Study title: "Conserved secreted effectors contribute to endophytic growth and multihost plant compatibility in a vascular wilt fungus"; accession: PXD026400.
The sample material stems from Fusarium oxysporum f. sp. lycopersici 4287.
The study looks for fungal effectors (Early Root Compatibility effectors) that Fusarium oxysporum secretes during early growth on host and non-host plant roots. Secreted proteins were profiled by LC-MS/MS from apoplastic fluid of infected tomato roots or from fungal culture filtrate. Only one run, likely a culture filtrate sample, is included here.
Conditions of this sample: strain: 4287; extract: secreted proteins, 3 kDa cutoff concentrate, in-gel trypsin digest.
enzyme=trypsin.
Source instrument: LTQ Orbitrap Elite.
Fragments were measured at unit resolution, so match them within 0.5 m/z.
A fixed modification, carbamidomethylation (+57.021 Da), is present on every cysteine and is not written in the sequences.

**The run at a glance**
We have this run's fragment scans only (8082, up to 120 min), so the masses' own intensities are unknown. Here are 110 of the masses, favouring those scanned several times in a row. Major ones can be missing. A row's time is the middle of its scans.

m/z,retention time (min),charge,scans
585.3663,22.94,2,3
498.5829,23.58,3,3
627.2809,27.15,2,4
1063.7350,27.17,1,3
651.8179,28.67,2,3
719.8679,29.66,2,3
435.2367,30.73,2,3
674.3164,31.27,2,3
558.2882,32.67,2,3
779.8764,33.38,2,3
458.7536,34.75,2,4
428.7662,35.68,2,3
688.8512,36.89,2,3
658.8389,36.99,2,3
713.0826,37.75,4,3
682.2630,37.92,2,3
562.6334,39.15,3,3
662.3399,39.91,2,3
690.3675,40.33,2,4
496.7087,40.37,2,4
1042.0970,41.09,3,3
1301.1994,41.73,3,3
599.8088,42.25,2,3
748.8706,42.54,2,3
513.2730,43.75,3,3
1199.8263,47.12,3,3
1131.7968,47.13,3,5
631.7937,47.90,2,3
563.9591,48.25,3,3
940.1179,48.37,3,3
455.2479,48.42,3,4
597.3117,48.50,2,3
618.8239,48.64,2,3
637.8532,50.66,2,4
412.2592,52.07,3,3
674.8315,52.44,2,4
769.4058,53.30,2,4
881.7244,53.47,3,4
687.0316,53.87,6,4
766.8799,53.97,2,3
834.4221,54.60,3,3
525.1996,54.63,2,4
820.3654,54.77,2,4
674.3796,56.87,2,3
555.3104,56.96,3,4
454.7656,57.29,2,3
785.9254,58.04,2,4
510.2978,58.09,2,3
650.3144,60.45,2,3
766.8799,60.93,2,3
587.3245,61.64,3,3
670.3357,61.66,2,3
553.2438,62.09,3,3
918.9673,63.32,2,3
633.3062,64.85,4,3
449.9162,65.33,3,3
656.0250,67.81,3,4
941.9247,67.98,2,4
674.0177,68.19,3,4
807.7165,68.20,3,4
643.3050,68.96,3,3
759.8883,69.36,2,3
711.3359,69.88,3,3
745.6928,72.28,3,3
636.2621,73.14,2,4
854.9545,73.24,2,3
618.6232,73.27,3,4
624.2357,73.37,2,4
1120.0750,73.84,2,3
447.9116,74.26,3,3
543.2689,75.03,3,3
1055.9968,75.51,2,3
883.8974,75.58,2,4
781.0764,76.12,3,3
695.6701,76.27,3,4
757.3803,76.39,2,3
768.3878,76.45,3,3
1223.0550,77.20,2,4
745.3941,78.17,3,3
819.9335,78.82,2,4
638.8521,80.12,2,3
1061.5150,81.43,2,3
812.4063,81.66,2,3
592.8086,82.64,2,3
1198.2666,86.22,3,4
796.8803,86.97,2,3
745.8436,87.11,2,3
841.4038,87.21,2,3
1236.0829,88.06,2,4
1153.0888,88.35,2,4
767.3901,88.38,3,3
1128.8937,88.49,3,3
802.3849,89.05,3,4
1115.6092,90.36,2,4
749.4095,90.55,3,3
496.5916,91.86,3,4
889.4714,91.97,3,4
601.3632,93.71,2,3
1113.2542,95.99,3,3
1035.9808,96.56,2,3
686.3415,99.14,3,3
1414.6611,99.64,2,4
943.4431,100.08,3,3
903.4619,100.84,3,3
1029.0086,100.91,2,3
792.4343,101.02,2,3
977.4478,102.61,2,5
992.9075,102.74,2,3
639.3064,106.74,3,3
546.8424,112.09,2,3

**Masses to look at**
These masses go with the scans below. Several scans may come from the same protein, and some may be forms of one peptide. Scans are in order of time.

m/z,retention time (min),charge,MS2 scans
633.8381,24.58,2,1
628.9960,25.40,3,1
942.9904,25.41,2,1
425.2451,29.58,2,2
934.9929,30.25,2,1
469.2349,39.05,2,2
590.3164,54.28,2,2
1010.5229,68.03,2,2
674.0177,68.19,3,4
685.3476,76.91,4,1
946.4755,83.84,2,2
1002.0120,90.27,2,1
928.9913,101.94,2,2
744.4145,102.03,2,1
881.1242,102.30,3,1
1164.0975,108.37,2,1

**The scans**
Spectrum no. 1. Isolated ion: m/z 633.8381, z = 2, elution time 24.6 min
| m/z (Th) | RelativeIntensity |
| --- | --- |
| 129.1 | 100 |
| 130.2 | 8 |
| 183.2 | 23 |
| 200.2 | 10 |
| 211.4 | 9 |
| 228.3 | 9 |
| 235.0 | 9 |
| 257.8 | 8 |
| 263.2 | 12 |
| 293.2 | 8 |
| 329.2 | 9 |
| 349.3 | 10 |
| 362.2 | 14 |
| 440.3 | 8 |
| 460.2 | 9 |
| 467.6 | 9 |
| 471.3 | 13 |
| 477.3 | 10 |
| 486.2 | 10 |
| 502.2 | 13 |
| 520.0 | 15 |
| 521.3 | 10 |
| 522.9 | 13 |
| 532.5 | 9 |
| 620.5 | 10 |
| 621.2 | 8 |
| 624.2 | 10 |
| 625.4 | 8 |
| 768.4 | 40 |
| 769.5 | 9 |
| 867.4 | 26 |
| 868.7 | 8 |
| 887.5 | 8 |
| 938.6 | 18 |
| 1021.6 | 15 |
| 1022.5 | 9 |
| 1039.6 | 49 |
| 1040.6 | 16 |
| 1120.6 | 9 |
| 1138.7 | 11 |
Assignments:
ion	m/z
y3 +NTK	362.2
y4 +D	477.3
y7 +GSF	768.4
y8 +V	867.4
y9 +A	938.6
y10 +T	1039.6
y11 +V	1138.7
b2 +KV	228.3
b3 +T	329.2
b11	1120.6
y1-H2O	129.1
y4-NH3	460.2
y10-H2O	1021.6
b2-NH3	211.4
b9-H2O	887.5
a2	200.2
a5	471.3
y7+i	769.5
y10+i	1040.6
Sequences that fit: {"KVTAVGSFDNTK": 0.99}
Protein: Minor extracellular protease vpr (FOXG_02380, A0A0J9UGC3)

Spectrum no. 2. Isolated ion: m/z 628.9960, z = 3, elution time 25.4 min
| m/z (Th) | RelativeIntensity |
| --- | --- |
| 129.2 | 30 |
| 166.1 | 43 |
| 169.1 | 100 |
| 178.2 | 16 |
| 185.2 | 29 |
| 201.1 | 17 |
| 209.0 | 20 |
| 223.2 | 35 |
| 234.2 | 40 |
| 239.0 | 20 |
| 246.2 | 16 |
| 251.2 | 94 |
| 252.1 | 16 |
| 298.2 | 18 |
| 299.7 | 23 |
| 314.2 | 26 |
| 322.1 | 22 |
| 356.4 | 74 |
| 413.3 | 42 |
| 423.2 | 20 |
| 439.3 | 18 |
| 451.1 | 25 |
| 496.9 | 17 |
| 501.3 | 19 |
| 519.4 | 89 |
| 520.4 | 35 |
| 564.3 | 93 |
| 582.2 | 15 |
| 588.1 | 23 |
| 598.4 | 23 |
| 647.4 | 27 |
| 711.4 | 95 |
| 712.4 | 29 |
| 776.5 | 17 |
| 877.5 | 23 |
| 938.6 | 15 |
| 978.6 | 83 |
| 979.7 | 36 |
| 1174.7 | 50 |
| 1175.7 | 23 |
Assignments:
ion	m/z
y2 +SK	234.2
y5 +PTS	519.4
y6 +K	647.4
y7 +E	776.5
y8 +T	877.5
y8^2	439.3
y9 +T	978.6
y11 +PV	1174.7
y11^2	588.1
b2 +LH	251.2
b3 +A	322.1
b5 +EI	564.3
b6 +M(+15.99)	711.4
b6^2	356.4
y1-H2O	129.2
y5-H2O	501.3
a2	223.2
y5+i	520.4
b6+i	712.4
y9+i	979.7
y11+i	1175.7
Sequences that fit: {"LHAEIM(+15.99)PVTTEKPTSSK": 0.99}
Protein: Minor extracellular protease vpr (FOXG_02380, A0A0J9UGC3)

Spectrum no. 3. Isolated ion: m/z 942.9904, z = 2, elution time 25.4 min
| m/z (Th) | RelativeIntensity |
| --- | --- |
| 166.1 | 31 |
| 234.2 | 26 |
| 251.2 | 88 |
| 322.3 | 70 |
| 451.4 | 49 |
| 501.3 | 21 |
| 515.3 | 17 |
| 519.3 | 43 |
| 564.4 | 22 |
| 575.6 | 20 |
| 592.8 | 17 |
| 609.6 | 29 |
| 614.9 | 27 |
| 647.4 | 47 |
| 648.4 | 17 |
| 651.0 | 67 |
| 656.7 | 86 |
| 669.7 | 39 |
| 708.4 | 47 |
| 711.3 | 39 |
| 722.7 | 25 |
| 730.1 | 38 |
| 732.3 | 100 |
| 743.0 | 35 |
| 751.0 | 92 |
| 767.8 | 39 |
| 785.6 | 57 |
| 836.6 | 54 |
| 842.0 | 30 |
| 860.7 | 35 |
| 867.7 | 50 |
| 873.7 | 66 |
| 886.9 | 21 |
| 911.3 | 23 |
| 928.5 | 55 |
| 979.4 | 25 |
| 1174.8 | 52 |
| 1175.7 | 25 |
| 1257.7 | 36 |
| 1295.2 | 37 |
The same neutral mass as scan 2, in a different charge state and at about the same time. Shared peaks include scan 2's b2, b3, b5, b6, y2, y5, y6 and y11.
Assignments:
ion	m/z
y2 +SK	234.2
y5 +PTS	519.3
y6 +K	647.4
y11	1174.8
y16^2	886.9
b2 +LH	251.2
b3 +A	322.3
b4 +E	451.4
b5 +I	564.4
b6 +M(+15.99)	711.3
y5-H2O	501.3
y6+i	648.4
y11+i	1175.7
Sequences that fit: {"LHAEIM(+15.99)PVTTEKPTSSK": 0.99}
Protein: Minor extracellular protease vpr (FOXG_02380, A0A0J9UGC3)

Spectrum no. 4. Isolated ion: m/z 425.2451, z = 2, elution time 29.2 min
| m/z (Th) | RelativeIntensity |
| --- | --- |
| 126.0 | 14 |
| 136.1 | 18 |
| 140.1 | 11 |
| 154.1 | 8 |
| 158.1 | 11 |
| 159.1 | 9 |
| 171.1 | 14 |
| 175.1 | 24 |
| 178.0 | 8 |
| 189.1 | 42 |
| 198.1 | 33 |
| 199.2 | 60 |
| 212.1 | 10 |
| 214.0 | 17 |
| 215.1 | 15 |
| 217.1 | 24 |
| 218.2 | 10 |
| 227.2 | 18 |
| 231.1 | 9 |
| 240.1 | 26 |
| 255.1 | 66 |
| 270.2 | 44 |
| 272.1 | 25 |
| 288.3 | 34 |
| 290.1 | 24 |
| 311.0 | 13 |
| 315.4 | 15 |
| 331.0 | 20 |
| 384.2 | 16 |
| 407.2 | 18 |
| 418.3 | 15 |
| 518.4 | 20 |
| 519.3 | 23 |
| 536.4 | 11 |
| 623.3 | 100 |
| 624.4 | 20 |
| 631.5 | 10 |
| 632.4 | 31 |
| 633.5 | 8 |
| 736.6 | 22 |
Assignments:
ion	m/z
y1 +R	175.1
y2 +P	272.1
y4 +TY	536.4
y5 +S	623.3
y6 +L	736.6
b2 +IL	227.2
y1-NH3	158.1
a2	199.2
Imm-Y	136.1
y5+i	624.4
Sequences that fit: {"ILSTYPR": 0.85}
Protein: Minor extracellular protease vpr (FOXG_02380, A0A0J9UGC3)

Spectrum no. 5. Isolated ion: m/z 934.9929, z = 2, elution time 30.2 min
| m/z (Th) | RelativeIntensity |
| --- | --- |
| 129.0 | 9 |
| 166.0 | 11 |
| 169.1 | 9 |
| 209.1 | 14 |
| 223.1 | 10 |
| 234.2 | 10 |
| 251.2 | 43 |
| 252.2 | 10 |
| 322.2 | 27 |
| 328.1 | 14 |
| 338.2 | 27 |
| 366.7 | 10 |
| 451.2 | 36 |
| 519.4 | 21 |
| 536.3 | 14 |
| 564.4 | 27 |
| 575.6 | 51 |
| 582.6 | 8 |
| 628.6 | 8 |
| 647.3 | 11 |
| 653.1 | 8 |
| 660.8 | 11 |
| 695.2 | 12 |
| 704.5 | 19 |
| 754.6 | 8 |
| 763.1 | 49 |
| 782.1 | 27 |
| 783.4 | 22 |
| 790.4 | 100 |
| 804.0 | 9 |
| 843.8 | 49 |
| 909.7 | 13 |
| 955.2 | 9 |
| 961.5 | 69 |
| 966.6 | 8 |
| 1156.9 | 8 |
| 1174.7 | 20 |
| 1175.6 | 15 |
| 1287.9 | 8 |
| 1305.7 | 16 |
Against scan 2, the neutral mass is about 15.99 Da lighter. Recurring here: scan 2's b2, b3, b5, y2, y5, y6 and y11. Shifted by that mass: scan 2's b6 to 695.2.
Assignments:
ion	m/z
y2 +SK	234.2
y5 +PTS	519.4
y6 +K	647.3
y11	1174.7
y12 +M	1305.7
b2 +LH	251.2
b3 +A	322.2
b4 +E	451.2
b5 +I	564.4
b6 +M	695.2
y1-H2O	129.0
y9-NH3	961.5
a2	223.1
a5	536.3
y11+i	1175.6
Sequences that fit: {"LHAEIMPVTTEKPTSSK": 0.99}
Protein: Minor extracellular protease vpr (FOXG_02380, A0A0J9UGC3)

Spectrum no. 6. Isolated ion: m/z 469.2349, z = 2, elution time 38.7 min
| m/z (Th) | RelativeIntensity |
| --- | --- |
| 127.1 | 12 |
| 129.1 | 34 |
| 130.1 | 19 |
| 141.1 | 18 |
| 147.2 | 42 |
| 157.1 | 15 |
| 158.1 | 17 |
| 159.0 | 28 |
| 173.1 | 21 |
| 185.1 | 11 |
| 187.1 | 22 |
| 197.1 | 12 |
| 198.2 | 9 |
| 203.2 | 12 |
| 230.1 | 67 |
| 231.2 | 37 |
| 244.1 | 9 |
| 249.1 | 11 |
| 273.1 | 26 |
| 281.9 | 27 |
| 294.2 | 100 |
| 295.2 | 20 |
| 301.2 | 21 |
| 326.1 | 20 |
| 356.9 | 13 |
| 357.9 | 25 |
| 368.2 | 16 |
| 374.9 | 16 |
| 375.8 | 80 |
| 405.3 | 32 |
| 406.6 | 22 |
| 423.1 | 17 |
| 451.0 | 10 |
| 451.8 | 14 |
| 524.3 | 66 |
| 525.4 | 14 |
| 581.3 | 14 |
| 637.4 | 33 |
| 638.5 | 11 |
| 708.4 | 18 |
Assignments:
ion	m/z
y1 +K	147.2
y2 +F	294.2
y4 +TE	524.3
y5 +L	637.4
y6 +A	708.4
b3 +GGD	230.1
b4 +A	301.2
y1-H2O	129.1
a4	273.1
y4+i	525.4
y5+i	638.5
Sequences that fit: {"GGDALTEFK": 0.99}
Protein: Ubiquitin 3 binding protein But2 C-terminal domain-containing protein (FOXG_09557, A0A0J9VCM1)

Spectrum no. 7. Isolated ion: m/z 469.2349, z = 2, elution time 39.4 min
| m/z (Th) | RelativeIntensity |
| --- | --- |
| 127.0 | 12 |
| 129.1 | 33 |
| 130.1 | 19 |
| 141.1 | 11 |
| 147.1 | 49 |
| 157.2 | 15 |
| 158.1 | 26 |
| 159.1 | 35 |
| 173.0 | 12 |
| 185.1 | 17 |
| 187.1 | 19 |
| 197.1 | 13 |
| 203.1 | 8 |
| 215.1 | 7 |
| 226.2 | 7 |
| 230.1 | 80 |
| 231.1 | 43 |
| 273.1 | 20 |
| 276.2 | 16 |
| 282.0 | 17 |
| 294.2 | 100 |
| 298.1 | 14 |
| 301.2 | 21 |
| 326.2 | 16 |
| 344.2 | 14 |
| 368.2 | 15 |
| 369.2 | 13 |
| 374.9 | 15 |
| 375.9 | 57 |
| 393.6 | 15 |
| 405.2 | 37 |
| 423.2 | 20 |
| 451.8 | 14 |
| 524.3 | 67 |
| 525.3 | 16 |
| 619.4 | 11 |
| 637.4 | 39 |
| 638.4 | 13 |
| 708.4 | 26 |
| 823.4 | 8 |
Same precursor as scan 6. Shared peaks include scan 6's b3, b4, y1, y2, y4, y5 and y6.
Assignments:
ion	m/z
y1 +K	147.1
y2 +F	294.2
y3 +E	423.2
y4 +T	524.3
y5 +L	637.4
y6 +A	708.4
y7 +D	823.4
b3 +GGD	230.1
b4 +A	301.2
y1-H2O	129.1
y2-H2O	276.2
y3-H2O	405.2
y4+i	525.3
y5+i	638.4
Sequences that fit: {"GGDALTEFK": 0.99}
Protein: Ubiquitin 3 binding protein But2 C-terminal domain-containing protein (FOXG_09557, A0A0J9VCM1)

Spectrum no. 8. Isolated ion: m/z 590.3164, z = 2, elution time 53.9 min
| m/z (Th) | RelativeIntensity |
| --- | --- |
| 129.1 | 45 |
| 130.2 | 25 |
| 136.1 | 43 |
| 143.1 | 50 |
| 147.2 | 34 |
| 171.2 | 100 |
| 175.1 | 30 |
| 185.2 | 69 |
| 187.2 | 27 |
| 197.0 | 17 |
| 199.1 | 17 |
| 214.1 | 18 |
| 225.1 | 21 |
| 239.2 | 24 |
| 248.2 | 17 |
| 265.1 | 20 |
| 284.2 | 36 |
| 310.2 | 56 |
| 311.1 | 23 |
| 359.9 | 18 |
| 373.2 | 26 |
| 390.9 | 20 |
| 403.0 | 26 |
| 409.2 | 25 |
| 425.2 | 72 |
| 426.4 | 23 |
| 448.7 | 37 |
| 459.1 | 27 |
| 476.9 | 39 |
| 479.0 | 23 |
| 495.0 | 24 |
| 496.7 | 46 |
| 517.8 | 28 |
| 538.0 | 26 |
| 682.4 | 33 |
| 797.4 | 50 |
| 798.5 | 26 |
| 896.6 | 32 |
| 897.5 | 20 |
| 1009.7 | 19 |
Assignments:
ion	m/z
y1 +K	147.2
y2 +Y	310.2
y3 +D	425.2
y6 +SGI	682.4
y7 +D	797.4
y8 +V	896.6
y8^2	448.7
y9 +L	1009.7
b2 +VA	171.2
b3 +L	284.2
y1-H2O	129.1
a2	143.1
Imm-Y	136.1
y3+i	426.4
y7+i	798.5
y8+i	897.5
Sequences that fit: {"VALVDSGIDYK": 0.99}
Protein: Minor extracellular protease vpr (FOXG_02380, A0A0J9UGC3)

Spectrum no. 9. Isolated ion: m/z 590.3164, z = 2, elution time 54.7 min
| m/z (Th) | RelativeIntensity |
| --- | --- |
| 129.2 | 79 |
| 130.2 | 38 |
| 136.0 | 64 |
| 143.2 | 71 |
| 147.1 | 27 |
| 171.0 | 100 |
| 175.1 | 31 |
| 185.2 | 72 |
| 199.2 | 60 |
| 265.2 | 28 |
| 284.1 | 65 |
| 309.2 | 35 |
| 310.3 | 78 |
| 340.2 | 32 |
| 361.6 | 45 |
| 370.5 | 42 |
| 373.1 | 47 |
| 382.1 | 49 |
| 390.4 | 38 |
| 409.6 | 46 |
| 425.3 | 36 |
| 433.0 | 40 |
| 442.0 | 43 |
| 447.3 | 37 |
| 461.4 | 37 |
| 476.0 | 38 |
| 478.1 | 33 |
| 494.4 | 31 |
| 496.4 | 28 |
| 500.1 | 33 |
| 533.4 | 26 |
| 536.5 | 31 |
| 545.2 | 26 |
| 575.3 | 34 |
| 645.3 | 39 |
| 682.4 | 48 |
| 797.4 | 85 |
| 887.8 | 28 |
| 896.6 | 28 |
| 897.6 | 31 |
The same precursor as scan 8. The peaks in common include scan 8's b2, y1, y2, y3, y6, y7 and y8.
Assignments:
ion	m/z
y1 +K	147.1
y2 +Y	310.3
y3 +D	425.3
y6 +SGI	682.4
y7 +D	797.4
y8 +V	896.6
b2 +VA	171.0
y1-H2O	129.2
y9-H2O^2	496.4
a2	143.2
Imm-Y	136.0
Sequences that fit: {"VALVDSGIDYK": 0.99}
Protein: Minor extracellular protease vpr (FOXG_02380, A0A0J9UGC3)

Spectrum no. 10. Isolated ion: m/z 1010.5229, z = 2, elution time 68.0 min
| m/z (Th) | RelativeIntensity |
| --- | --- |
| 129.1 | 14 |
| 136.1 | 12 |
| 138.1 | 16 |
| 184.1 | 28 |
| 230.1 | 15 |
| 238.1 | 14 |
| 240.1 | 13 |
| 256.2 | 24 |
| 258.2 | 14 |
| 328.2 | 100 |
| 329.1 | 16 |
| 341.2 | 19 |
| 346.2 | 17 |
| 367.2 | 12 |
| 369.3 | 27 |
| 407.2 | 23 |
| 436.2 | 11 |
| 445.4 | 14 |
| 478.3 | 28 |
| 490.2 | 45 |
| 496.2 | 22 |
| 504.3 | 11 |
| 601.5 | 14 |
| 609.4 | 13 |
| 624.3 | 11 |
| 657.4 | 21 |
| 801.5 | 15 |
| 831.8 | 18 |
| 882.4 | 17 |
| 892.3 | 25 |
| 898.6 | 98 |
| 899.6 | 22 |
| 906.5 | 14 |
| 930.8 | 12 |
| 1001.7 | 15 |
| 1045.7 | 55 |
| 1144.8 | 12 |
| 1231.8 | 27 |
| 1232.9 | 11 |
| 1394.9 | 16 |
Assignments:
ion	m/z
y3 +AKK	346.2
y4 +V	445.4
y6 +PD	657.4
y8 +GS	801.5
y9 +P	898.6
y10 +F	1045.7
y11 +V	1144.8
y12 +S	1231.8
y13 +Y	1394.9
y17^2	882.4
b2 +QE	258.2
y1-H2O	129.1
y3-H2O	328.2
b2-H2O	240.1
b5-NH3	496.2
b6-NH3	609.4
a2	230.1
precursor-H2O^2	1001.7
Imm-Y	136.1
y9+i	899.6
y12+i	1232.9
Sequences that fit: {"QEPSALYSVFPGSPDVAKK": 0.99}
Protein: Ubiquitin 3 binding protein But2 C-terminal domain-containing protein (FOXG_09557, A0A0J9VCM1)

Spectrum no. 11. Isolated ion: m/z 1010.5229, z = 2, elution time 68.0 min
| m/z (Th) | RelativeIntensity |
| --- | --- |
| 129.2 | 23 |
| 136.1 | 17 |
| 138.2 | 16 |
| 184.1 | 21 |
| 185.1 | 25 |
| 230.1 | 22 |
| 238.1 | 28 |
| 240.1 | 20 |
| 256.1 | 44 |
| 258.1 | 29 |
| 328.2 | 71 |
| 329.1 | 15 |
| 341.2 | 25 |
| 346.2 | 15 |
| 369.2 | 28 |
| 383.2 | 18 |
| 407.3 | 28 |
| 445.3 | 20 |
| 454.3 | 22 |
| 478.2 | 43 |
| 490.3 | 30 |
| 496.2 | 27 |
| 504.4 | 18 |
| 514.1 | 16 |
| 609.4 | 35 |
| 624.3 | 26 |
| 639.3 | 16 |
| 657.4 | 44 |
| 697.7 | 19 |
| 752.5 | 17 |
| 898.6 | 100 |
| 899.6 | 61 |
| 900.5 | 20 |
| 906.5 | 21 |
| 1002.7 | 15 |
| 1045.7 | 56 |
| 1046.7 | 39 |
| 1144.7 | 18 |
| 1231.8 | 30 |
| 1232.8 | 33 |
The same precursor as scan 10 and at about the same time. Recurring here: that scan's b2, y4, y6, y9, y10, y11 and y12.
Assignments:
ion	m/z
y4	445.3
y6 +PD	657.4
y9 +PGS	898.6
y10 +F	1045.7
y11 +V	1144.7
y12 +S	1231.8
b2 +QE	258.1
y1-H2O	129.2
b2-H2O	240.1
b5-NH3	496.2
b6-NH3	609.4
a2	230.1
Imm-Y	136.1
y9+i	899.6
y10+i	1046.7
Sequences that fit: {"QEPSALYSVFPGSPDVAKK": 0.99}
Protein: Ubiquitin 3 binding protein But2 C-terminal domain-containing protein (FOXG_09557, A0A0J9VCM1)

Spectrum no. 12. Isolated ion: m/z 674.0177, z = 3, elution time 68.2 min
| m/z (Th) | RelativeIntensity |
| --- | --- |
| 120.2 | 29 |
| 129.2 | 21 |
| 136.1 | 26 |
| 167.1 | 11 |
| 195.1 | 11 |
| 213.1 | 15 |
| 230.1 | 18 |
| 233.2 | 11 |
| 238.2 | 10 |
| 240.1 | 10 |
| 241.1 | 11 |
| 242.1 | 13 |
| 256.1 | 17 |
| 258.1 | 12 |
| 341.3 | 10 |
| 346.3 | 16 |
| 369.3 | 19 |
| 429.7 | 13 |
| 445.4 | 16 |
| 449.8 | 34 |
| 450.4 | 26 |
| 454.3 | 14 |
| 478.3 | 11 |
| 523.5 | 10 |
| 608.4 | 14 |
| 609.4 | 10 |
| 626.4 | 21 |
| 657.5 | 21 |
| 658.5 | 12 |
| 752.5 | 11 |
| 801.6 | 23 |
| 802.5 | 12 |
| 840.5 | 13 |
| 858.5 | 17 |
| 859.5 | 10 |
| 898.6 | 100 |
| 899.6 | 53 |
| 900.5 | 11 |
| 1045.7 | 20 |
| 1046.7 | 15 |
Same neutral mass as scan 10, at another charge and at about the same time. Shared peaks include that scan's b2, y3, y4, y6, y8, y9 and y10.
Assignments:
ion	m/z
y3 +AKK	346.3
y4 +V	445.4
y6 +PD	657.5
y8 +GS	801.6
y9 +P	898.6
y9^2	449.8
y10 +F	1045.7
y10^2	523.5
b2 +QE	258.1
b6	626.4
y1-H2O	129.2
b2-H2O	240.1
b2-NH3	241.1
b8-H2O	858.5
a2	230.1
Imm-F	120.2
Imm-Y	136.1
y6+i	658.5
y8+i	802.5
y9+i	899.6
y10+i	1046.7
Sequences that fit: {"QEPSALYSVFPGSPDVAKK": 0.90}
Protein: Ubiquitin 3 binding protein But2 C-terminal domain-containing protein (FOXG_09557, A0A0J9VCM1)

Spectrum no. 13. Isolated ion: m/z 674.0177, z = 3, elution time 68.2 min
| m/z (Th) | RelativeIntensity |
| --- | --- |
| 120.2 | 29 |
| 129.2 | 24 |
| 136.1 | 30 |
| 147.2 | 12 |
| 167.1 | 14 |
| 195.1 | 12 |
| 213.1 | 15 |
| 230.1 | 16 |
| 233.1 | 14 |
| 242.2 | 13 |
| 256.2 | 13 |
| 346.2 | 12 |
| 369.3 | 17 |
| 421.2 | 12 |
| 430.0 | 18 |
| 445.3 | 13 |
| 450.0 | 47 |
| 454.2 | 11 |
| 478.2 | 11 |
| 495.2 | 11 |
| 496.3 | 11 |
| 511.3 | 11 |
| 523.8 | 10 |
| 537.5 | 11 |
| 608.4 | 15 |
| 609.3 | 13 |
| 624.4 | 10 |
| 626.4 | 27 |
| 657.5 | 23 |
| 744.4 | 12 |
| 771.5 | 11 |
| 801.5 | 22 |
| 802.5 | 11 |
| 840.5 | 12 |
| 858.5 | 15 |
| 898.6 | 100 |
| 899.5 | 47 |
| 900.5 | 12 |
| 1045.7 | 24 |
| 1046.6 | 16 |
The same precursor as scan 12 and at about the same time. Shared peaks include scan 12's y3, y4, y6, y8, y9, y9^2, y10 and y10^2.
Assignments:
ion	m/z
y1 +K	147.2
y3 +AK	346.2
y4 +V	445.3
y6 +PD	657.5
y7 +S	744.4
y8 +G	801.5
y9 +P	898.6
y9^2	450.0
y10 +F	1045.7
y10^2	523.8
b6	626.4
y1-H2O	129.2
b5-H2O	495.2
b5-NH3	496.3
b7-H2O	771.5
b8-H2O	858.5
a2	230.1
Imm-F	120.2
Imm-Y	136.1
y8+i	802.5
y9+i	899.5
y10+i	1046.6
Sequences that fit: {"QEPSALYSVFPGSPDVAKK": 0.99}
Protein: Ubiquitin 3 binding protein But2 C-terminal domain-containing protein (FOXG_09557, A0A0J9VCM1)

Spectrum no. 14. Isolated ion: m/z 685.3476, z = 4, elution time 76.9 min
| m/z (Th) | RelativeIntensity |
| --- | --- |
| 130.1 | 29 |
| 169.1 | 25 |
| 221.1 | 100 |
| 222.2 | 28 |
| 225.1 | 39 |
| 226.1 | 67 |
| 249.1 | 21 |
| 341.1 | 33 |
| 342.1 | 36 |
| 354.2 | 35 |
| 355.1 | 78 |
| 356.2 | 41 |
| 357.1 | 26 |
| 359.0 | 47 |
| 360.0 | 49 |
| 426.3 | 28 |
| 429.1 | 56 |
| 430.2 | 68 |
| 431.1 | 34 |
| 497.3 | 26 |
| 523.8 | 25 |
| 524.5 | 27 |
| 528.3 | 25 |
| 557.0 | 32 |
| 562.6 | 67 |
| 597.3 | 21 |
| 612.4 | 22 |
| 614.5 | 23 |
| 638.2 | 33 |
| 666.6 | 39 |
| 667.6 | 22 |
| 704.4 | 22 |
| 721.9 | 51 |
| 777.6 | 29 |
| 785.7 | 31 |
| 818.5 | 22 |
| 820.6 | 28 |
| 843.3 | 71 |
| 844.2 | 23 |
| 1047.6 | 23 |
Assignments:
ion	m/z
y3 +HAK	355.1
y4 +A	426.3
y5 +A	497.3
y6 +D	612.4
y8 +AH	820.6
y10 +VQ	1047.6
y13^2 +GGI	638.2
y14^2 +G	666.6
y17^2 +PQQ	843.3
y17^3	562.6
b2 +TF	249.1
b12^2	704.4
y1-NH3	130.1
a2	221.1
Sequences that fit: {"TFYDFLAPVPQQGGGIVQAHDAAHAK": 0.90}
Protein: Minor extracellular protease vpr (FOXG_02380, A0A0J9UGC3)

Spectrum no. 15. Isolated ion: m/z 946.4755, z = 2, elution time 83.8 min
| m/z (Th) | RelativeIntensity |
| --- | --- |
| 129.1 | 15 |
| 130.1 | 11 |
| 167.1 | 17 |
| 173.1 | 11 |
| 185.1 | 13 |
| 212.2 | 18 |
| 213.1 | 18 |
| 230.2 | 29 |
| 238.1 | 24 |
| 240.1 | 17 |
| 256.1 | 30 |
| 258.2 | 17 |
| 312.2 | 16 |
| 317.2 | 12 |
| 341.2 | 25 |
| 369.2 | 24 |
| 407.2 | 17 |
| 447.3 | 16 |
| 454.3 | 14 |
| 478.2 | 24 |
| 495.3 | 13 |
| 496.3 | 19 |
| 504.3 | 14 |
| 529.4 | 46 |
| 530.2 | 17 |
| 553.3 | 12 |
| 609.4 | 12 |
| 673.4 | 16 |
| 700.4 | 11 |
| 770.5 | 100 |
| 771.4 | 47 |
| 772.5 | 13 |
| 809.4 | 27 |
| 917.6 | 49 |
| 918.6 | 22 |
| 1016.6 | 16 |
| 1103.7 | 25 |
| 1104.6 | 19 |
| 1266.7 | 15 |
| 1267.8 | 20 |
Compared with scan 10, the neutral mass is about 128.09 Da lighter. The peaks in common include that scan's b2. Shifted by that mass: scan 10's y4 to 317.2 (y3 here), y6 to 529.4 (y5 here), y8 to 673.4 (y7 here), y9 to 770.5 (y8 here), y10 to 917.6 (y9 here).
Assignments:
ion	m/z
y3 +VAK	317.2
y5 +PD	529.4
y7 +GS	673.4
y8 +P	770.5
y9 +F	917.6
y10 +V	1016.6
y11 +S	1103.7
y12 +Y	1266.7
b2 +QE	258.2
y1-H2O	129.1
b2-H2O	240.1
b5-H2O	495.3
b5-NH3	496.3
b6-NH3	609.4
a2	230.2
y5+i	530.2
y8+i	771.4
y9+i	918.6
Sequences that fit: {"QEPSALYSVFPGSPDVAK": 0.99}
Protein: Ubiquitin 3 binding protein But2 C-terminal domain-containing protein (FOXG_09557, A0A0J9VCM1)

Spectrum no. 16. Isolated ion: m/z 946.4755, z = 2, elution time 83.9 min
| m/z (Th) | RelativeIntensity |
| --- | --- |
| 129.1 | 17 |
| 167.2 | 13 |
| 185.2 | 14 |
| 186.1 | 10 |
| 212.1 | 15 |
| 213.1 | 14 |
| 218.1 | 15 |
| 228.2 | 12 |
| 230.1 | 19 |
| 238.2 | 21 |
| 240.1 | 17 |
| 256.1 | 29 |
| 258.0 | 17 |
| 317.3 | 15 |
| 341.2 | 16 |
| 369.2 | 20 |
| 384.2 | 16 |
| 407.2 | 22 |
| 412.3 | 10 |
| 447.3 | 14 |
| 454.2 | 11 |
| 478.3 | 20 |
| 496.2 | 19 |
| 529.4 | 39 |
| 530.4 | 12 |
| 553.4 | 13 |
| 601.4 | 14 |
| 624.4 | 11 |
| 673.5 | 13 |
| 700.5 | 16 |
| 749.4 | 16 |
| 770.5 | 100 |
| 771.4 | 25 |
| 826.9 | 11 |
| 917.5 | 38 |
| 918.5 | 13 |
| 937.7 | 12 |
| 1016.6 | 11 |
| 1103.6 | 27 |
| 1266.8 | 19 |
The same precursor as scan 15 and at about the same time. The peaks in common include that scan's y3, y5, y7, y8, y9, y10, y11 and y12.
Assignments:
ion	m/z
y2 +AK	218.1
y3 +V	317.3
y5 +PD	529.4
y7 +GS	673.5
y8 +P	770.5
y9 +F	917.5
y10 +V	1016.6
y11 +S	1103.6
y12 +Y	1266.8
b2 +QE	258.0
y1-H2O	129.1
b2-H2O	240.1
b5-NH3	496.2
a2	230.1
precursor-H2O^2	937.7
y5+i	530.4
y9+i	918.5
Sequences that fit: {"QEPSALYSVFPGSPDVAK": 0.99}
Protein: Ubiquitin 3 binding protein But2 C-terminal domain-containing protein (FOXG_09557, A0A0J9VCM1)

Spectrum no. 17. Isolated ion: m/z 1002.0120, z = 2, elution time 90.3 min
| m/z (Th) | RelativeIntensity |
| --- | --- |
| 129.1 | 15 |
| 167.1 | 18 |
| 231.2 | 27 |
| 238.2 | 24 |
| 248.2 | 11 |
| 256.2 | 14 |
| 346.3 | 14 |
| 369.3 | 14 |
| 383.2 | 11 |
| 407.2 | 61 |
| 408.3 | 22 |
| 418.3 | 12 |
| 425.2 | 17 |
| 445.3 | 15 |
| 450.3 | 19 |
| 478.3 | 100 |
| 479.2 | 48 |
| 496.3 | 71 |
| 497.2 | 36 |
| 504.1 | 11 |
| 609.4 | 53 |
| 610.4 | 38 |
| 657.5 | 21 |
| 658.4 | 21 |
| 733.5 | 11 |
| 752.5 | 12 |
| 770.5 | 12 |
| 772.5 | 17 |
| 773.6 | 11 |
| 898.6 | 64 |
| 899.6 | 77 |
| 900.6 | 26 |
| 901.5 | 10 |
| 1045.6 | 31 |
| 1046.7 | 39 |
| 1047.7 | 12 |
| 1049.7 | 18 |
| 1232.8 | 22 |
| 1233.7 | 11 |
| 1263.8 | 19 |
Against scan 10, the neutral mass is about 17.02 Da lighter. Shared peaks include scan 10's y3, y4, y6, y9 and y10.
Assignments:
ion	m/z
y3 +AKK	346.3
y4 +V	445.3
y6 +PD	657.5
y9 +PGS	898.6
y10 +F	1045.6
b4	425.2
b5 +A	496.3
b6 +L	609.4
b7 +Y	772.5
y1-H2O	129.1
b4-H2O	407.2
b5-H2O	478.3
b7+i	773.6
Sequences that fit: {"(-17.03)-QEPSALYSVFPGSPDVAKK": 0.99}
Protein: Ubiquitin 3 binding protein But2 C-terminal domain-containing protein (FOXG_09557, A0A0J9VCM1)

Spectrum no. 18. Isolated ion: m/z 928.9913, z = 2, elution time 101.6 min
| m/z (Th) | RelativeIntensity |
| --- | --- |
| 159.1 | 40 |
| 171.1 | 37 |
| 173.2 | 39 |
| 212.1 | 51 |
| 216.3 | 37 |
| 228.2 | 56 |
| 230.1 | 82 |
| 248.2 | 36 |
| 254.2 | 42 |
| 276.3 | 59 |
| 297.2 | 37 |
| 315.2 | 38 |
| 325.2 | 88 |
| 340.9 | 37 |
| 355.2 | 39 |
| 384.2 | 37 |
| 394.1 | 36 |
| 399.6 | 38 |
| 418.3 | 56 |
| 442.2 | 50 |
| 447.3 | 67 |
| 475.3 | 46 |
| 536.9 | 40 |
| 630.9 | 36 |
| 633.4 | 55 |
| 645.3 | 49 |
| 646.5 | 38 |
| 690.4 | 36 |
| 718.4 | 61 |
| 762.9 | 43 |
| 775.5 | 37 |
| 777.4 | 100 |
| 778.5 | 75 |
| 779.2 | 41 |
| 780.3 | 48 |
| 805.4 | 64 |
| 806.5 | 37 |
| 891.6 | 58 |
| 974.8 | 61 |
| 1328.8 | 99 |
Assignments:
ion	m/z
y4	418.3
y9	974.8
y12 +PEQ	1328.8
b3 +AAS	230.1
b5 +IV	442.2
b3-H2O	212.1
b4-H2O	325.2
Imm-W	159.1
Sequences that fit: {"AASIVSPEQGAEWIASLK": 0.90}
Protein: Minor extracellular protease vpr (FOXG_02380, A0A0J9UGC3)

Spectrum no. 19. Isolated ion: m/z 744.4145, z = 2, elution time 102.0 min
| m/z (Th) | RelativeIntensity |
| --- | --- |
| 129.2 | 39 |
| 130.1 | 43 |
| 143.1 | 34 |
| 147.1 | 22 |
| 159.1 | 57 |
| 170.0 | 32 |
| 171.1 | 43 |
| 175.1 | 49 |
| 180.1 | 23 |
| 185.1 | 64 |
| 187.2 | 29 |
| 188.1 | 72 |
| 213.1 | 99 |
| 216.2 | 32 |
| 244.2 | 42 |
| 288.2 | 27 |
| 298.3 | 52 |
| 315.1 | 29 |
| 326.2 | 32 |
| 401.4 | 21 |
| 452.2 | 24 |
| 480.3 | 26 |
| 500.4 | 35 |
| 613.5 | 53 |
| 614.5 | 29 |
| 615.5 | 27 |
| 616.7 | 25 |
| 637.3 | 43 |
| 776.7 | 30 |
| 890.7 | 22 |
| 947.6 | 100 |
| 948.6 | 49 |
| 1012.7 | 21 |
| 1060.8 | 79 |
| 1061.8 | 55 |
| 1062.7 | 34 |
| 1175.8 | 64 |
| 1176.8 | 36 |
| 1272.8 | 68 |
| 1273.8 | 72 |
Assignments:
ion	m/z
y1 +R	175.1
y2 +L	288.2
y3 +L	401.4
y4 +V	500.4
y5 +I	613.5
y6 +Y	776.7
y7 +N	890.7
y8 +G	947.6
y9 +L	1060.8
y10 +D	1175.8
y11 +P	1272.8
b2 +NT	216.2
a2	188.1
y8+i	948.6
y9+i	1061.8
y10+i	1176.8
Sequences that fit: {"NTPDLGNYIVLLR": 0.99}
Protein: Minor extracellular protease vpr (FOXG_02380, A0A0J9UGC3)

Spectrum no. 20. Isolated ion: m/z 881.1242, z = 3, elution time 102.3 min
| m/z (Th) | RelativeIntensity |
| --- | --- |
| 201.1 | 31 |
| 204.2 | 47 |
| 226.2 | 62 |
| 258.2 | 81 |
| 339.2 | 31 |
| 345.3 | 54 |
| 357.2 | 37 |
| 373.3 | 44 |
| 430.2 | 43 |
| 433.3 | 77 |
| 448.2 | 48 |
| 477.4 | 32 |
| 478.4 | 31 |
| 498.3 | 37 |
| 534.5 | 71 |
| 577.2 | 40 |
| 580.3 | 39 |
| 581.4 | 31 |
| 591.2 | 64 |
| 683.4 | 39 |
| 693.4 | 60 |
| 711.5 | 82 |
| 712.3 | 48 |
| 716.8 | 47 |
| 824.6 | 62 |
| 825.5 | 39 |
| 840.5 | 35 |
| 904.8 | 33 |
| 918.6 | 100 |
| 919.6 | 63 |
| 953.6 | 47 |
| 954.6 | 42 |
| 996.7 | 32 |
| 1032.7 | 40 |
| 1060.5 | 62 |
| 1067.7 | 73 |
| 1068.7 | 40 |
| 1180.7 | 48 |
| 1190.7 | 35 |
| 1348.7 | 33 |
Assignments:
ion	m/z
y2 +GK	204.2
y4 +ND	433.3
y5 +F	580.3
y6 +L	693.4
y8 +PQ	918.6
y9 +N	1032.7
y11 +SA	1190.7
y13 +SA	1348.7
b4	430.2
b7 +PAL	711.5
b8 +I	824.6
b9 +E	953.6
b9^2	477.4
b10 +N	1067.7
b10^2	534.5
b11 +L	1180.7
b7+i	712.3
b8+i	825.5
y8+i	919.6
b10+i	1068.7
Sequences that fit: {"GTRDPALIENLLSASANPQLFNDGK": 0.99}
Protein: Minor extracellular protease vpr (FOXG_02380, A0A0J9UGC3)

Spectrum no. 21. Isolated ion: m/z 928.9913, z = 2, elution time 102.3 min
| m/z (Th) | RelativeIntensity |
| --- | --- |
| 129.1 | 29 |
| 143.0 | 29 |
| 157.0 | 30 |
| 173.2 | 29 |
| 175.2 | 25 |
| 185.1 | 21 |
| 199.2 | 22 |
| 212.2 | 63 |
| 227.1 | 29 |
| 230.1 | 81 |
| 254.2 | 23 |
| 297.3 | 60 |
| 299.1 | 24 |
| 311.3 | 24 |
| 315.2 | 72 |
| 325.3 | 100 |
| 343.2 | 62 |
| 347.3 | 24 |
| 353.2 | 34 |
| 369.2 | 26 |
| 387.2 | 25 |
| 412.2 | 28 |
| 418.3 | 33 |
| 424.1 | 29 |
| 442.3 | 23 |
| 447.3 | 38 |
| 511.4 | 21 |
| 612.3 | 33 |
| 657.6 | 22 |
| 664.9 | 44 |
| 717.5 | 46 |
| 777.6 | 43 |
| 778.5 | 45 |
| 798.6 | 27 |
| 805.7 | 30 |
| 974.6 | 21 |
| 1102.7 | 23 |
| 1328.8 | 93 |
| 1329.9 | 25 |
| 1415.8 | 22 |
The same precursor as scan 18. Shared peaks include that scan's b3, b5, y4, y9 and y12.
Assignments:
ion	m/z
y3 +SLK	347.3
y4 +A	418.3
y6 +WI	717.5
y9 +GAE	974.6
y10 +Q	1102.7
y12 +PE	1328.8
y12^2	664.9
y13 +S	1415.8
b2 +AA	143.0
b3 +S	230.1
b4 +I	343.2
b5 +V	442.3
y1-H2O	129.1
b3-H2O	212.2
b4-H2O	325.3
b6-H2O	511.4
a4	315.2
y12+i	1329.9
Sequences that fit: {"AASIVSPEQGAEWIASLK": 0.99}
Protein: Minor extracellular protease vpr (FOXG_02380, A0A0J9UGC3)

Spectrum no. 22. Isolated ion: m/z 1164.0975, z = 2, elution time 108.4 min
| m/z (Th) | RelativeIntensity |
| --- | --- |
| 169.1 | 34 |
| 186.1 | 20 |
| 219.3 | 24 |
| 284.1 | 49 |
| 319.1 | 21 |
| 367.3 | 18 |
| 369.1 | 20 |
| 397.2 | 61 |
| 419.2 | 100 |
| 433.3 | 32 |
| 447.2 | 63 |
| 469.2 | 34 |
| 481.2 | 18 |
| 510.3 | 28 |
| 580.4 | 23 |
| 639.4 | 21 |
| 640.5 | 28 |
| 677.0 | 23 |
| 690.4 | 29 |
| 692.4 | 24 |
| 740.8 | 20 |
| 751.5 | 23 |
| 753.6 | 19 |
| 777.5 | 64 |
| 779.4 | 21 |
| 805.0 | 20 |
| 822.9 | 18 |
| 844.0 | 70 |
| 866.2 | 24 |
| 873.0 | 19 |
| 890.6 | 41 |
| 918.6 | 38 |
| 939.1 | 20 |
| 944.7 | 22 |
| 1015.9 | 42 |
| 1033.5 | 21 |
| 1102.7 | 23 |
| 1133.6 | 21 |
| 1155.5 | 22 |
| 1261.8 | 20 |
Relative to scan 20, the neutral mass is about 314.17 Da lighter. The peaks in common include that scan's y4, y5 and y8. Shifted by that mass: scan 20's b7 to 397.2 (b4 here), b8 to 510.3 (b5 here), b9 to 639.4 (b6 here), b10 to 753.6 (b7 here).
Assignments:
ion	m/z
y3 +DGK	319.1
y4 +N	433.3
y5 +F	580.4
y8 +PQL	918.6
y12	1261.8
b3 +DPA	284.1
b4 +L	397.2
b5 +I	510.3
b6 +E	639.4
b7 +N	753.6
y2-H2O	186.1
a4	369.1
Sequences that fit: {"DPALIENLLSASANPQLFNDGK": 0.99}
Protein: Minor extracellular protease vpr (FOXG_02380, A0A0J9UGC3)

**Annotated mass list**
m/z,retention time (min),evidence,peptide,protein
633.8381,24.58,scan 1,KVTAVGSFDNTK,Minor extracellular protease vpr (A0A0J9UGC3)
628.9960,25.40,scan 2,LHAEIM(+15.99)PVTTEKPTSSK,Minor extracellular protease vpr (A0A0J9UGC3)
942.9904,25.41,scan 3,LHAEIM(+15.99)PVTTEKPTSSK,Minor extracellular protease vpr (A0A0J9UGC3)
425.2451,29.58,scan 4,ILSTYPR,Minor extracellular protease vpr (A0A0J9UGC3)
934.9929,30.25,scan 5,LHAEIMPVTTEKPTSSK,Minor extracellular protease vpr (A0A0J9UGC3)
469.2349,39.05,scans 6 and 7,GGDALTEFK,Ubiquitin 3 binding protein But2 C-terminal domain-containing protein (A0A0J9VCM1)
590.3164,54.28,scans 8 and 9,VALVDSGIDYK,Minor extracellular protease vpr (A0A0J9UGC3)
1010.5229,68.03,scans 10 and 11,QEPSALYSVFPGSPDVAKK,Ubiquitin 3 binding protein But2 C-terminal domain-containing protein (A0A0J9VCM1)
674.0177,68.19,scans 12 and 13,QEPSALYSVFPGSPDVAKK,Ubiquitin 3 binding protein But2 C-terminal domain-containing protein (A0A0J9VCM1)
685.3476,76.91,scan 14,TFYDFLAPVPQQGGGIVQAHDAAHAK,Minor extracellular protease vpr (A0A0J9UGC3)
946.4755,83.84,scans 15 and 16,QEPSALYSVFPGSPDVAK,Ubiquitin 3 binding protein But2 C-terminal domain-containing protein (A0A0J9VCM1)
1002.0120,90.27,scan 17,(-17.03)-QEPSALYSVFPGSPDVAKK,Ubiquitin 3 binding protein But2 C-terminal domain-containing protein (A0A0J9VCM1)
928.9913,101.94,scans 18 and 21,AASIVSPEQGAEWIASLK,Minor extracellular protease vpr (A0A0J9UGC3)
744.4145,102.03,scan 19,NTPDLGNYIVLLR,Minor extracellular protease vpr (A0A0J9UGC3)
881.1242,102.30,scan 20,GTRDPALIENLLSASANPQLFNDGK,Minor extracellular protease vpr (A0A0J9UGC3)
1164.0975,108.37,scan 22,DPALIENLLSASANPQLFNDGK,Minor extracellular protease vpr (A0A0J9UGC3)

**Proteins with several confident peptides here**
- Scans 1, 2, 3, 4, 5, 8, 9, 14, 18, 19, 20, 21 and 22: 9 peptides of Minor extracellular protease vpr (FOXG_02380, A0A0J9UGC3). These scans cover residues 161-171, 324-335, 392-404, 447-464, 520-526, 556-606 and 793-809 of its 882 residues.
- Scans 6, 7, 10, 11, 12, 13, 15, 16 and 17: 3 peptides of Ubiquitin 3 binding protein But2 C-terminal domain-containing protein (FOXG_09557, A0A0J9VCM1). These scans cover residues 41-59 and 108-116 of its 199 residues.